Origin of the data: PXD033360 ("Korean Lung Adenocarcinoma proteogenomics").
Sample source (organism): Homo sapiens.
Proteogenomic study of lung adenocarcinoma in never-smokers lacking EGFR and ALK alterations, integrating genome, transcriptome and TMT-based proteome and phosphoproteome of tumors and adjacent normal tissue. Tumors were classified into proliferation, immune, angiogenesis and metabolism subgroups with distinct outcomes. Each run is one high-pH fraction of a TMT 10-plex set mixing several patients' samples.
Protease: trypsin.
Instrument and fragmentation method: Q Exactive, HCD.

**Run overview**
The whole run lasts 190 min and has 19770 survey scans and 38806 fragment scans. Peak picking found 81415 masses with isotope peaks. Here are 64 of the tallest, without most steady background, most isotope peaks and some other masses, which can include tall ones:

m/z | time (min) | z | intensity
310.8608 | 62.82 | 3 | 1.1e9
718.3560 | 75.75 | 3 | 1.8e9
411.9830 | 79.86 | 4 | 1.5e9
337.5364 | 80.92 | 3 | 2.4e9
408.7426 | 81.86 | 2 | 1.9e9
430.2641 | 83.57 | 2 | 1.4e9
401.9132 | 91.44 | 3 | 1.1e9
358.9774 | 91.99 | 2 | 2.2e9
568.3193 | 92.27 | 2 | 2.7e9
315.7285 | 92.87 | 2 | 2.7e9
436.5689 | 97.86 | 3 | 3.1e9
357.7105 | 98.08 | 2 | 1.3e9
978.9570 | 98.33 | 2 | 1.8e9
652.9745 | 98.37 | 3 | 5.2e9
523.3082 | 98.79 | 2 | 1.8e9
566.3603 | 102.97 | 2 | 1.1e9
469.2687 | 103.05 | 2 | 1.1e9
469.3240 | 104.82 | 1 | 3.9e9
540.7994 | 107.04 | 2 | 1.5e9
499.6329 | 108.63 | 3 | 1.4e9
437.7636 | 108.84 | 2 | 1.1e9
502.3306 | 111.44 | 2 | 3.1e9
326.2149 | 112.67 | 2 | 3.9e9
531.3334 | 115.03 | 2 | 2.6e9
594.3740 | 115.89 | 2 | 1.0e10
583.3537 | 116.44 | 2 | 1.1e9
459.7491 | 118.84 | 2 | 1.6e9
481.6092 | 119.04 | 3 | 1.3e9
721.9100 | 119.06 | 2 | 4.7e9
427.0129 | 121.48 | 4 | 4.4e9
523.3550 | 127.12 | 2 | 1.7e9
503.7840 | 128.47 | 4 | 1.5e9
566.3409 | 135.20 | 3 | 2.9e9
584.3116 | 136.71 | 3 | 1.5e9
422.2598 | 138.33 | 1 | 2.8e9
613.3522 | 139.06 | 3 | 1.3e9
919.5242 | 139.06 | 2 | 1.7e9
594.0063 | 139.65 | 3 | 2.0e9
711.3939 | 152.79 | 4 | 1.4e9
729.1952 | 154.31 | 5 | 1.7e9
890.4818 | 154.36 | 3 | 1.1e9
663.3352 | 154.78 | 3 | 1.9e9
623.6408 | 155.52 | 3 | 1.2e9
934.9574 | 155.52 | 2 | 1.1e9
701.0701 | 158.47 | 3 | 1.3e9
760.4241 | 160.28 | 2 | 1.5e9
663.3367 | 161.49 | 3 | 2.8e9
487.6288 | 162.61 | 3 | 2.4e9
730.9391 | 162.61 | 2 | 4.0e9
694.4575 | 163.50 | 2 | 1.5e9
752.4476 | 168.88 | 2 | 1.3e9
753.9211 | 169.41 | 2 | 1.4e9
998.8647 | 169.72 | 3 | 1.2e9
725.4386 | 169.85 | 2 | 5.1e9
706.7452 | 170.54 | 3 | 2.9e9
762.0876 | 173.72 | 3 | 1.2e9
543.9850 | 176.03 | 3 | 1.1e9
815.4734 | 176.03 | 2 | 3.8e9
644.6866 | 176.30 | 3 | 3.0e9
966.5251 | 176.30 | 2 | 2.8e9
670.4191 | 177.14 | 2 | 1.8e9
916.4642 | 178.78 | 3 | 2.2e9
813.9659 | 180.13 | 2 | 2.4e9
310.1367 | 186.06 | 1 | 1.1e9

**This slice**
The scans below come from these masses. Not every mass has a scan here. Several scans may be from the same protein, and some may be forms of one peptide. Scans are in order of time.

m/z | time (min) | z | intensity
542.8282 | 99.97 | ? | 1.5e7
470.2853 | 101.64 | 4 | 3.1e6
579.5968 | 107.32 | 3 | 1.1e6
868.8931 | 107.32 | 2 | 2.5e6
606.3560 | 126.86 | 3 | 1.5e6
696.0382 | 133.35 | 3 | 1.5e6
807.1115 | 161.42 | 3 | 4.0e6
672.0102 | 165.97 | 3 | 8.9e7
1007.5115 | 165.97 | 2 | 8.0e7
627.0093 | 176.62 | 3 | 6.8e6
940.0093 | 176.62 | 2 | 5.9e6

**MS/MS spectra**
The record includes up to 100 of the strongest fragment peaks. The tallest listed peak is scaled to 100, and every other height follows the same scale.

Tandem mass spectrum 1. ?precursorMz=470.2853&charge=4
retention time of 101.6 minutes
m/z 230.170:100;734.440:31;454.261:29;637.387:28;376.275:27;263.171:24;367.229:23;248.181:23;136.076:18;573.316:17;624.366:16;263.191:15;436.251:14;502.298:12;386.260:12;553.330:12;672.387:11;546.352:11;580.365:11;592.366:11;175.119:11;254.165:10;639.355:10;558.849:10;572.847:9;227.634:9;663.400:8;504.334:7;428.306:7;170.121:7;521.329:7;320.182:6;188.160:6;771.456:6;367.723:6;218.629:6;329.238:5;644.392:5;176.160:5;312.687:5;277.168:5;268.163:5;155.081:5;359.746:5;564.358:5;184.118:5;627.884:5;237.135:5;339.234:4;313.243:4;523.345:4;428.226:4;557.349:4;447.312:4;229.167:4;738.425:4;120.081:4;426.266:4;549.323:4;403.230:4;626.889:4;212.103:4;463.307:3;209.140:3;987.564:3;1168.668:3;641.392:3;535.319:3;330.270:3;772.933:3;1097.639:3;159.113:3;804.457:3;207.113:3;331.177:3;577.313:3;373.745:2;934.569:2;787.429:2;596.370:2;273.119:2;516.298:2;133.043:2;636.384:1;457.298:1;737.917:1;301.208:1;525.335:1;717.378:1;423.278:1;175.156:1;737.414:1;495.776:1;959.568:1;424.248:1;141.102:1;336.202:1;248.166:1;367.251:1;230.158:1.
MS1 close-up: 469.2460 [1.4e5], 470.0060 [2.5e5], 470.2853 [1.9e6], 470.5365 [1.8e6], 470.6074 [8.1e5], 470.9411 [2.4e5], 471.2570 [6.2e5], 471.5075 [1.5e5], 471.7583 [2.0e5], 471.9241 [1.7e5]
Assignment: (tmt)-HSVAYK(tmt)PGGFK(tmt)
Match confidence: 99%
Source protein: Claudin-18 (CLDN18, P56856)
Matched peaks: imm(F) at 120.08 | imm(Y) at 136.08 | b1++ at 184.12 | int PGG at 212.10 | b2-H2O++ at 218.63 | b2++ at 227.63 | tag ion at 230.17 | b3-H2O++ at 268.16 | b3++ at 277.17 | b4++ at 312.69 | a1 at 339.23 | b1 at 367.23 | y5++ at 367.72 | y1 at 376.28 | a2 at 426.27 | b2-H2O at 436.25 | b2 at 454.26 | y2 at 523.35 | a3 at 525.34 | b3-H2O at 535.32 | y6++ at 546.35 | b3 at 553.33 | b6++ at 572.85 | y3 at 580.37 | int AYK(tmt) at 592.37 | a4 at 596.37 | b4 at 624.37 | y7++ at 627.88 | y4 at 637.39 | y8++ at 663.40 | y5 at 734.44 | b5 at 787.43

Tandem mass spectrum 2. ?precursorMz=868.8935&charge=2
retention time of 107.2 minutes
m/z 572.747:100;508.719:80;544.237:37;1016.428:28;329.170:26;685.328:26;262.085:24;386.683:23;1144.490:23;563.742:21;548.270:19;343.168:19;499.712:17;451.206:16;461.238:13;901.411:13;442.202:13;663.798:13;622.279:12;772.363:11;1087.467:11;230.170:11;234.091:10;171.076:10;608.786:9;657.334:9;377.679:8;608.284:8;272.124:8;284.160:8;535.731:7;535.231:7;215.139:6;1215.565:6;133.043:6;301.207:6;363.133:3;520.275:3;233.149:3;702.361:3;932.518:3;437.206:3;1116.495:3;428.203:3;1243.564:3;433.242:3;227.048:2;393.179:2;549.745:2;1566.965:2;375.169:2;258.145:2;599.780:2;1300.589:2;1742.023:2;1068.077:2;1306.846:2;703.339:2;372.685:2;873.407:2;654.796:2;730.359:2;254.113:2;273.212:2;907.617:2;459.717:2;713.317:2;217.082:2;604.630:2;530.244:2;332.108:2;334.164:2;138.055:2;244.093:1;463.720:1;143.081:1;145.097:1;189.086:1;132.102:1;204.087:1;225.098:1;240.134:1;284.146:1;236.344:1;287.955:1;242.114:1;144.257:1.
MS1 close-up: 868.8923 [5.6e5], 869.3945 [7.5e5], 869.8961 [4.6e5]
Assignment: (tmt)-AC(cam)SHSEDAGVTC(cam)TL
Match confidence: 99%
Source protein: Macrophage scavenger receptor types I and II (MSR1, P21757)
Matched peaks: y1 at 132.10 | imm(C(cam)) at 133.04 | int SE-CO at 189.09 | y2-H2O at 215.14 | int SE at 217.08 | int SH at 225.10 | tag ion at 230.17 | y2 at 233.15 | int TC(cam)-CO at 234.09 | int GVT-H2O at 240.13 | int DAG at 244.09 | int GVT at 258.15 | int TC(cam) at 262.09 | a1 at 273.21 | b1 at 301.21 | int SED at 332.11 | int TC(cam)T at 363.13 | y3-H2O at 375.17 | y3 at 393.18 | a2 at 433.24 | b2 at 461.24 | b7-H2O++ at 499.71 | b7++ at 508.72 | a3 at 520.28 | b8-H2O++ at 535.23 | b8-H2O++ M+1 at 535.73 | b8++ at 544.24 | b3 at 548.27 | b9-H2O++ at 563.74 | b9++ at 572.75 | b10++ at 622.28 | a4 at 657.33 | b11-H2O++ at 663.80 | b4 at 685.33 | y7-H2O at 703.34 | b5 at 772.36 | a6 at 873.41 | b6 at 901.41 | b7 at 1016.43 | b8 at 1087.47 | a9 at 1116.50 | b9 at 1144.49 | a10 at 1215.57 | b10 at 1243.56

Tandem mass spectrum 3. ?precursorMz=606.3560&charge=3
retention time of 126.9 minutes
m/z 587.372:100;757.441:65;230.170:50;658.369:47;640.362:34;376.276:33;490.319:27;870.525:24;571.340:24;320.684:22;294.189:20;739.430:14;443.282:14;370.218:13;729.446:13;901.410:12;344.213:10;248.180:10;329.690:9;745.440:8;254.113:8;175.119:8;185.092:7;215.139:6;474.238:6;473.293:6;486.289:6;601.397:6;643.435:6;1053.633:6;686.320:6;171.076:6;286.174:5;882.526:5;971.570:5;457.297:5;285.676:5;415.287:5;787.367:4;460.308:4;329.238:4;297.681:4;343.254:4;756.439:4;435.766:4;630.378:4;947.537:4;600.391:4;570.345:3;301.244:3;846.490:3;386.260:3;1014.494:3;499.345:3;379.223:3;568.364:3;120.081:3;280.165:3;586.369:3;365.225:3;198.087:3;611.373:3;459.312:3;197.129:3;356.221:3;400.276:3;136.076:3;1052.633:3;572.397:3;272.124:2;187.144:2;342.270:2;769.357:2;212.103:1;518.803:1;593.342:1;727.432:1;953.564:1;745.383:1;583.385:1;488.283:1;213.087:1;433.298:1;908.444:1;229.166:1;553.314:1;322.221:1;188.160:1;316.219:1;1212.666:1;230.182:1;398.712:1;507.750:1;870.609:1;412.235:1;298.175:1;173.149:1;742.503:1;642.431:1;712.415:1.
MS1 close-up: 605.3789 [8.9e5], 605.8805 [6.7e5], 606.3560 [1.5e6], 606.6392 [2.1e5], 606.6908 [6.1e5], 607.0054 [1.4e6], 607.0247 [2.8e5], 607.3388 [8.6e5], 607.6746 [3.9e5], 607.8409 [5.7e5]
Assignment: (tmt)-NVQSVITTSAPNK(tmt)
Match confidence: 99%
Source protein: Integrator complex subunit 2 (INTS2, Q9H0H0)
Matched peaks: int IT-CO at 187.14 | int IT-H2O at 197.13 | int PN at 212.10 | int IT at 215.14 | tag ion at 230.17 | y3-NH3++ at 285.68 | y3++ at 294.19 | a1 at 316.22 | b1 at 344.21 | y1 at 376.28 | a2 at 415.29 | b2 at 443.28 | y2-NH3 at 473.29 | y2 at 490.32 | y3-NH3 at 570.35 | b3 at 571.34 | y3 at 587.37 | a4 at 630.38 | b4-H2O at 640.36 | b4 at 658.37 | y5-H2O at 727.43 | a5 at 729.45 | b5-H2O at 739.43 | y5 at 745.44 | b5 at 757.44 | y6 at 846.49 | b6 at 870.53 | y7 at 947.54 | b7-H2O at 953.56 | b7 at 971.57

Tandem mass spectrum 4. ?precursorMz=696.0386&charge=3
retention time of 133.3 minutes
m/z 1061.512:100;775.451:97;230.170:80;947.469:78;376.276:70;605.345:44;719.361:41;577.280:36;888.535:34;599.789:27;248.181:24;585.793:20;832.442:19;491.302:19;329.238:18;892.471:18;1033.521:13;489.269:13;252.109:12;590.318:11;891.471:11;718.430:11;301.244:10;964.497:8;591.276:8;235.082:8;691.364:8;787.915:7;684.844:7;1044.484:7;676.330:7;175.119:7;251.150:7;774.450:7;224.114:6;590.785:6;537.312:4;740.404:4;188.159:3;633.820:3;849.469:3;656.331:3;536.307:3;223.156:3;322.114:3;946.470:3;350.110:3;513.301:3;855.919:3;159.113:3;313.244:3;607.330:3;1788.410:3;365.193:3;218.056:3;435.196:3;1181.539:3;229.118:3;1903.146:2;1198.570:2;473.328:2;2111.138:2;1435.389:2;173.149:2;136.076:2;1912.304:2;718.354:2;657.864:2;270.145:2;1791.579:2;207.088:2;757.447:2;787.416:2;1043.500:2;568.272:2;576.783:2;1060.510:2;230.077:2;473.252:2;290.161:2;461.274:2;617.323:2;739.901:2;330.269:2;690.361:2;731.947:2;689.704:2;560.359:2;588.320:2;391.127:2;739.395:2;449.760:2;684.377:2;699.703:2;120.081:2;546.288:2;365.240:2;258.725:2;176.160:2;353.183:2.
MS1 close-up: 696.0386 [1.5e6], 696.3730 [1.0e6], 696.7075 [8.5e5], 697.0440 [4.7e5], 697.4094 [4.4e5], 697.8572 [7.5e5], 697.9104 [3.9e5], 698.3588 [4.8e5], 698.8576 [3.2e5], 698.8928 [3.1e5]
Assignment: (tmt)-VC(cam)TELDNHLGINDK(tmt)
Match confidence: 99%
Source protein: ATP-dependent RNA helicase DHX8 (DHX8, Q14562)
Matched peaks: int HL-CO at 223.16 | int NH-CO at 224.11 | int LD at 229.12 | int DN at 230.08 | tag ion at 230.17 | int HL at 251.15 | int NH at 252.11 | a1 at 301.24 | b1 at 329.24 | int NHL at 365.19 | y1 at 376.28 | int C(cam)TE at 391.13 | a2 at 461.27 | b2 at 489.27 | y2 at 491.30 | y7++ at 513.30 | y3-NH3 at 588.32 | b3 at 590.32 | b8-H2O++ at 590.79 | b8-NH3++ at 591.28 | b8++ at 599.79 | y3 at 605.35 | b9++ at 656.33 | b10-NH3++ at 676.33 | y10++ at 684.38 | b10++ at 684.84 | parent-NH3+++ at 690.36 | a4 at 691.36 | y4 at 718.43 | b4 at 719.36 | y5-H2O at 757.45 | y5 at 775.45 | b5 at 832.44 | b13++ at 855.92 | y6 at 888.54 | b6 at 947.47 | a7 at 1033.52 | b7-H2O at 1043.50 | b7-NH3 at 1044.48 | b7 at 1061.51 | b8-NH3 at 1181.54 | b8 at 1198.57

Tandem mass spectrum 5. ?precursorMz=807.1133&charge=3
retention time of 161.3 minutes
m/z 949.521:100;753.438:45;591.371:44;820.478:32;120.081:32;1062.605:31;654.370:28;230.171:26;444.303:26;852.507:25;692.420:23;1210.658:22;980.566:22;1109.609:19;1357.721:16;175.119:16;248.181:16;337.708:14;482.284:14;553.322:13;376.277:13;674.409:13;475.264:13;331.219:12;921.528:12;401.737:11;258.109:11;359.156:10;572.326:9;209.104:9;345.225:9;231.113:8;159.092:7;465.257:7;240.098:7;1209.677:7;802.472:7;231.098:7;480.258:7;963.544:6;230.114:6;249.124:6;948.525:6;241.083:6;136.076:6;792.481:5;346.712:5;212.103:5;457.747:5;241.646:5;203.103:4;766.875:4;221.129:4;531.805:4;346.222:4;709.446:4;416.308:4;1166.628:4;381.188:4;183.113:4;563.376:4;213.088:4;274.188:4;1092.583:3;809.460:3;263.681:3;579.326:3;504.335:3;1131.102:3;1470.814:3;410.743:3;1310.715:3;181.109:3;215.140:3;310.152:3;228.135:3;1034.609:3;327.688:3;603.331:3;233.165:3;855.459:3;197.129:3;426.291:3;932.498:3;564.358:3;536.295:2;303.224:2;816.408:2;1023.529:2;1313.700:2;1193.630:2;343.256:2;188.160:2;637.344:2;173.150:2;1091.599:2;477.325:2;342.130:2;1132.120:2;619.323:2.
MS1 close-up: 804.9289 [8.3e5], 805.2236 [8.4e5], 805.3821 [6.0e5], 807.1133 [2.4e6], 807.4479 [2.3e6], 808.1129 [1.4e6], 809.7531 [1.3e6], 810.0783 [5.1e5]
Assignment: (tmt)-TIFTQEIFTEQVVTAHAVR
Match confidence: 99%
Source protein: Integrator complex subunit 2 (INTS2, Q9H0H0)
Matched peaks: imm(F) at 120.08 | y1 at 175.12 | int AH-CO at 181.11 | int TE-CO at 203.10 | int AH at 209.10 | int TQ-H2O at 212.10 | int TE-H2O at 213.09 | int FT-CO at 221.13 | int QV at 228.14 | int TQ at 230.11 | tag ion at 230.17 | int TE at 231.10 | int FT-H2O at 231.11 | int QE-H2O at 240.10 | y4++ at 241.65 | int FT at 249.12 | int QE at 258.11 | y2 at 274.19 | a1 at 303.22 | int TAH at 310.15 | y6++ at 327.69 | b1 at 331.22 | y3 at 345.23 | int TQE at 359.16 | int TAHA at 381.19 | a2 at 416.31 | b2-H2O at 426.29 | b2 at 444.30 | y4-NH3 at 465.26 | y4 at 482.28 | y5-NH3 at 536.30 | y5 at 553.32 | a3 at 563.38 | b3 at 591.37 | y6-NH3 at 637.34 | y6 at 654.37 | b4-H2O at 674.41 | b4 at 692.42 | y7 at 753.44 | a5 at 792.48 | b5-H2O at 802.47 | b5 at 820.48 | y8 at 852.51 | y15-H2O++ at 855.46 | a6 at 921.53 | b6-NH3 at 932.50 | b6 at 949.52 | y9-NH3 at 963.54 | y9 at 980.57 | a7 at 1034.61 | b7 at 1062.61 | y10-H2O at 1091.60 | y10-NH3 at 1092.58 | y10 at 1109.61 | y11-NH3 at 1193.63 | b8 at 1209.68 | y11 at 1210.66 | b9 at 1310.72 | y12 at 1357.72 | y13 at 1470.81

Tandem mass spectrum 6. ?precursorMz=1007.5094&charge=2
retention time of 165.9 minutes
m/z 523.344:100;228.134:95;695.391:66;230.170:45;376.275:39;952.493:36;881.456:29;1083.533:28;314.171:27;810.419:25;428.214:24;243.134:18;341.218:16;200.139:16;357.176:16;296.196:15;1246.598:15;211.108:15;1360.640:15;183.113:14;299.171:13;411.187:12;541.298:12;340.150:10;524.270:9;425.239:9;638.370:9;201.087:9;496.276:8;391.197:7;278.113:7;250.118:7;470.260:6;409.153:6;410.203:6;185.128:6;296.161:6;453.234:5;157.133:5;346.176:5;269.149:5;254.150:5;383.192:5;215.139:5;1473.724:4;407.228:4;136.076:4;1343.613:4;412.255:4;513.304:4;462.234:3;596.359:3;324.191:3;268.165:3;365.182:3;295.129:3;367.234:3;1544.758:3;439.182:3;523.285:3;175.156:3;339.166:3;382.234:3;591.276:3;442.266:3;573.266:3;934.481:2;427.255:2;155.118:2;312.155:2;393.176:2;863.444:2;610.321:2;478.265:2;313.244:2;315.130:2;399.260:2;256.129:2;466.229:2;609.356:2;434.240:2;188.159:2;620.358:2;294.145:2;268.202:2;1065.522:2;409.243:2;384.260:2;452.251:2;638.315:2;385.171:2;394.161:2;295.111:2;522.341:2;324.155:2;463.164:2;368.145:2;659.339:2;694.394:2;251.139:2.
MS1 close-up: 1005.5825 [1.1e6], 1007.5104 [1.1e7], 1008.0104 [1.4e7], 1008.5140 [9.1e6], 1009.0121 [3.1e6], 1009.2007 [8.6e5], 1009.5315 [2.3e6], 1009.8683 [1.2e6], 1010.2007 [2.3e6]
Assignment: LNLEAINYMAADGDFK(tmt)
Match confidence: 99%
Source protein: Galectin-1 (LGALS1, P09382)
Matched peaks: imm(Y) at 136.08 | int AI-CO at 157.13 | int AI at 185.13 | a2 at 200.14 | int EA at 201.09 | b2-NH3 at 211.11 | int LE-CO at 215.14 | b2 at 228.13 | tag ion at 230.17 | int LE at 243.13 | int NY-CO at 250.12 | int NY at 278.11 | int YM at 295.11 | int LEA-H2O at 296.16 | int AIN at 299.17 | int LEA at 314.17 | int AADG at 315.13 | b3-NH3 at 324.19 | int NLE-H2O at 339.17 | b3 at 341.22 | int NLE at 357.18 | y1 at 376.28 | int INY at 391.20 | int NYM at 409.15 | int LEAI at 427.26 | int NLEA at 428.21 | a4 at 442.27 | b4-H2O at 452.25 | b4-NH3 at 453.23 | int AINY at 462.23 | b4 at 470.26 | a5 at 513.30 | b5-H2O at 523.29 | y2 at 523.34 | b5-NH3 at 524.27 | b5 at 541.30 | y3-H2O at 620.36 | y3 at 638.37 | y4 at 695.39 | y5 at 810.42 | y6-H2O at 863.44 | y6 at 881.46 | y7-H2O at 934.48 | y7 at 952.49 | y8-H2O at 1065.52 | y8 at 1083.53 | y9 at 1246.60 | y10-NH3 at 1343.61 | y10 at 1360.64 | y11 at 1473.72 | y12 at 1544.76

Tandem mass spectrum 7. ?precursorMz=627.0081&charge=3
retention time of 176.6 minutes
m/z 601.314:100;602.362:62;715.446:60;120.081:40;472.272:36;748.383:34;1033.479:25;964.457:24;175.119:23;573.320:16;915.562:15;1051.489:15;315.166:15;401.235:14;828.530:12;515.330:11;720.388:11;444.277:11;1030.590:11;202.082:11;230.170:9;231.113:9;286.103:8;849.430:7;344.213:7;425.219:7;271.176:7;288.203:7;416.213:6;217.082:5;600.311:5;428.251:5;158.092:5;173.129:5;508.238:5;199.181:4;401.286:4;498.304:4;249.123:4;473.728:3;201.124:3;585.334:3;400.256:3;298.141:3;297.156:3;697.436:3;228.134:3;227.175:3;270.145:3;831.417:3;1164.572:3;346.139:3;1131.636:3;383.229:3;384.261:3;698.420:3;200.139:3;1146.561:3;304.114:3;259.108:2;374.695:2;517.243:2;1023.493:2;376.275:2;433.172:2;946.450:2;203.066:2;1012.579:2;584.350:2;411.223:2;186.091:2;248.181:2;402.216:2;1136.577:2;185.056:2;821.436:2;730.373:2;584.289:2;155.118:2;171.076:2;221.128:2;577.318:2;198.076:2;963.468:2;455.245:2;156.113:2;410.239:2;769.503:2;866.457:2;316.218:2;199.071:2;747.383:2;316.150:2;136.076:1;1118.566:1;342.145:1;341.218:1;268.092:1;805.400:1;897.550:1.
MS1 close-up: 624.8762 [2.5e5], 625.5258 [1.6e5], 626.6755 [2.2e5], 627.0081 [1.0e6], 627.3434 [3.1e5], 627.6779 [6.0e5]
Assignment: (tmt)-NGAEFTDSLISNLLR
Match confidence: 99%
Source protein: ATP-dependent RNA helicase DHX8 (DHX8, Q14562)
Matched peaks: imm(F) at 120.08 | y1-NH3 at 158.09 | int SL-CO at 173.13 | y1 at 175.12 | int DS-H2O at 185.06 | int TD-H2O at 199.07 | int LI-CO at 199.18 | int NL-CO at 200.14 | int SL at 201.12 | int SN at 202.08 | int DS at 203.07 | int TD at 217.08 | int FT-CO at 221.13 | int LI at 227.18 | int NL at 228.13 | tag ion at 230.17 | int FT-H2O at 231.11 | int FT at 249.12 | y2-NH3 at 271.18 | int TDS-H2O at 286.10 | y2 at 288.20 | int ISN-H2O at 297.16 | int DSL-H2O at 298.14 | int TDS at 304.11 | int ISN at 315.17 | int DSL at 316.15 | a1 at 316.22 | int NLL at 341.22 | b1 at 344.21 | y3-NH3 at 384.26 | b2 at 401.24 | y3 at 401.29 | int LISN at 428.25 | a3 at 444.28 | b3-NH3 at 455.25 | b3 at 472.27 | y4-NH3 at 498.30 | y4 at 515.33 | a4 at 573.32 | b4-NH3 at 584.29 | y5-H2O at 584.35 | y5-NH3 at 585.33 | b4 at 601.31 | y5 at 602.36 | y6-H2O at 697.44 | y6-NH3 at 698.42 | y6 at 715.45 | a5 at 720.39 | b5-H2O at 730.37 | b5 at 748.38 | a6 at 821.44 | y7 at 828.53 | b6-H2O at 831.42 | b6 at 849.43 | y8-H2O at 897.55 | y8 at 915.56 | b7-H2O at 946.45 | b7 at 964.46 | y9-H2O at 1012.58 | a8 at 1023.49 | y9 at 1030.59 | b8-H2O at 1033.48 | b8 at 1051.49 | y10 at 1131.64 | a9 at 1136.58 | b9-H2O at 1146.56 | b9 at 1164.57

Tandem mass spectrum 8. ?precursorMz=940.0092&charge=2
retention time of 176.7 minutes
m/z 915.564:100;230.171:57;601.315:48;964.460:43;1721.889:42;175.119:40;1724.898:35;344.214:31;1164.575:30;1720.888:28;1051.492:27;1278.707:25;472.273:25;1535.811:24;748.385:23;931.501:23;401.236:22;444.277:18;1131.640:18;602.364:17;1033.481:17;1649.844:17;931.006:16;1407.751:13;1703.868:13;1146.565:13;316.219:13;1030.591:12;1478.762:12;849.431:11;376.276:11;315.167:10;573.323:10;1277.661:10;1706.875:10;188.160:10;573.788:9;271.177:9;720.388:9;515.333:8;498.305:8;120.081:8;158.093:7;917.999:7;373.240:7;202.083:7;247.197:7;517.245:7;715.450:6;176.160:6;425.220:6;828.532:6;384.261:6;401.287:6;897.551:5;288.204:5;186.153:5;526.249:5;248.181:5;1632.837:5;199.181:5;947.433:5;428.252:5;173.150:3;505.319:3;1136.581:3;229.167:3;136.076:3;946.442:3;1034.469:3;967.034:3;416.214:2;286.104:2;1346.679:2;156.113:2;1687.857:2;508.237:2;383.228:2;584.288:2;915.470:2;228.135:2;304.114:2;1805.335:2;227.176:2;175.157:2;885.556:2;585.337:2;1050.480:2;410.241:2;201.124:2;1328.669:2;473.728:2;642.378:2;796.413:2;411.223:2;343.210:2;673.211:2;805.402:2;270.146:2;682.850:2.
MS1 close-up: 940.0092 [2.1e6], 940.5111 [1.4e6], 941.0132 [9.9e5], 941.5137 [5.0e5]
Same neutral mass as scan 7, at another charge and at about the same time. Recurring here: that scan's y3, y4, y5, y6, y7, y8, y9 and y10.
Assignment: (tmt)-NGAEFTDSLISNLLR
Match confidence: 99%
Source protein: ATP-dependent RNA helicase DHX8 (DHX8, Q14562)
Matched peaks: imm(F) at 120.08 | y1-NH3 at 158.09 | y1 at 175.12 | int LI-CO at 199.18 | int SL at 201.12 | int SN at 202.08 | int LI at 227.18 | int NL at 228.14 | tag ion at 230.17 | y2-NH3 at 271.18 | int TDS-H2O at 286.10 | y2 at 288.20 | int TDS at 304.11 | int ISN at 315.17 | a1 at 316.22 | b1 at 344.21 | a2 at 373.24 | b2-H2O at 383.23 | y3-NH3 at 384.26 | b2 at 401.24 | y3 at 401.29 | int LISN at 428.25 | a3 at 444.28 | b3 at 472.27 | y4-NH3 at 498.31 | y4 at 515.33 | a4 at 573.32 | b4-NH3 at 584.29 | y5-NH3 at 585.34 | b4 at 601.32 | y5 at 602.36 | y6 at 715.45 | a5 at 720.39 | b5 at 748.39 | y7 at 828.53 | b6 at 849.43 | y8-H2O at 897.55 | y8 at 915.56 | parent-H2O++ at 931.01 | parent-NH3++ at 931.50 | b7-H2O at 946.44 | b7-NH3 at 947.43 | b7 at 964.46 | y9 at 1030.59 | b8-H2O at 1033.48 | b8-NH3 at 1034.47 | b8 at 1051.49 | y10 at 1131.64 | a9 at 1136.58 | b9-H2O at 1146.57 | b9 at 1164.58 | b10 at 1277.66 | y11 at 1278.71 | b11-H2O at 1346.68 | y12 at 1407.75 | y14 at 1535.81

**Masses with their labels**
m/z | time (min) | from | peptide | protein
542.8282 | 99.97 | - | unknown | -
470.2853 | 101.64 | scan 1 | (tmt)-HSVAYK(tmt)PGGFK(tmt) | CLDN18
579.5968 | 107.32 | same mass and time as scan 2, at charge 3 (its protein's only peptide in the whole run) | (tmt)-AC(cam)SHSEDAGVTC(cam)TL | MSR1 (rests on one peptide)
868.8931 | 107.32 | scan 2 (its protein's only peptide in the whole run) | (tmt)-AC(cam)SHSEDAGVTC(cam)TL | MSR1 (rests on one peptide)
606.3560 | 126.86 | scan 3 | (tmt)-NVQSVITTSAPNK(tmt) | INTS2
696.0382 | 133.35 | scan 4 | (tmt)-VC(cam)TELDNHLGINDK(tmt) | DHX8
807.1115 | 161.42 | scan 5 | (tmt)-TIFTQEIFTEQVVTAHAVR | INTS2
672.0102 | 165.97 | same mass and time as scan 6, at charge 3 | LNLEAINYMAADGDFK(tmt) | LGALS1
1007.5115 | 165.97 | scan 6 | LNLEAINYMAADGDFK(tmt) | LGALS1
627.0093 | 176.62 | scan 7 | (tmt)-NGAEFTDSLISNLLR | DHX8
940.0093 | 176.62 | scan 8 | (tmt)-NGAEFTDSLISNLLR | DHX8

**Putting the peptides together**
- Scans 3 and 5: 2 peptides of Integrator complex subunit 2 (INTS2, Q9H0H0). These scans cover residues 519-537 and 965-977 of its 1204 residues.
- Scans 4, 7 and 8: 2 peptides of ATP-dependent RNA helicase DHX8 (DHX8, Q14562). These scans cover residues 34-47 and 73-87 of its 1220 residues.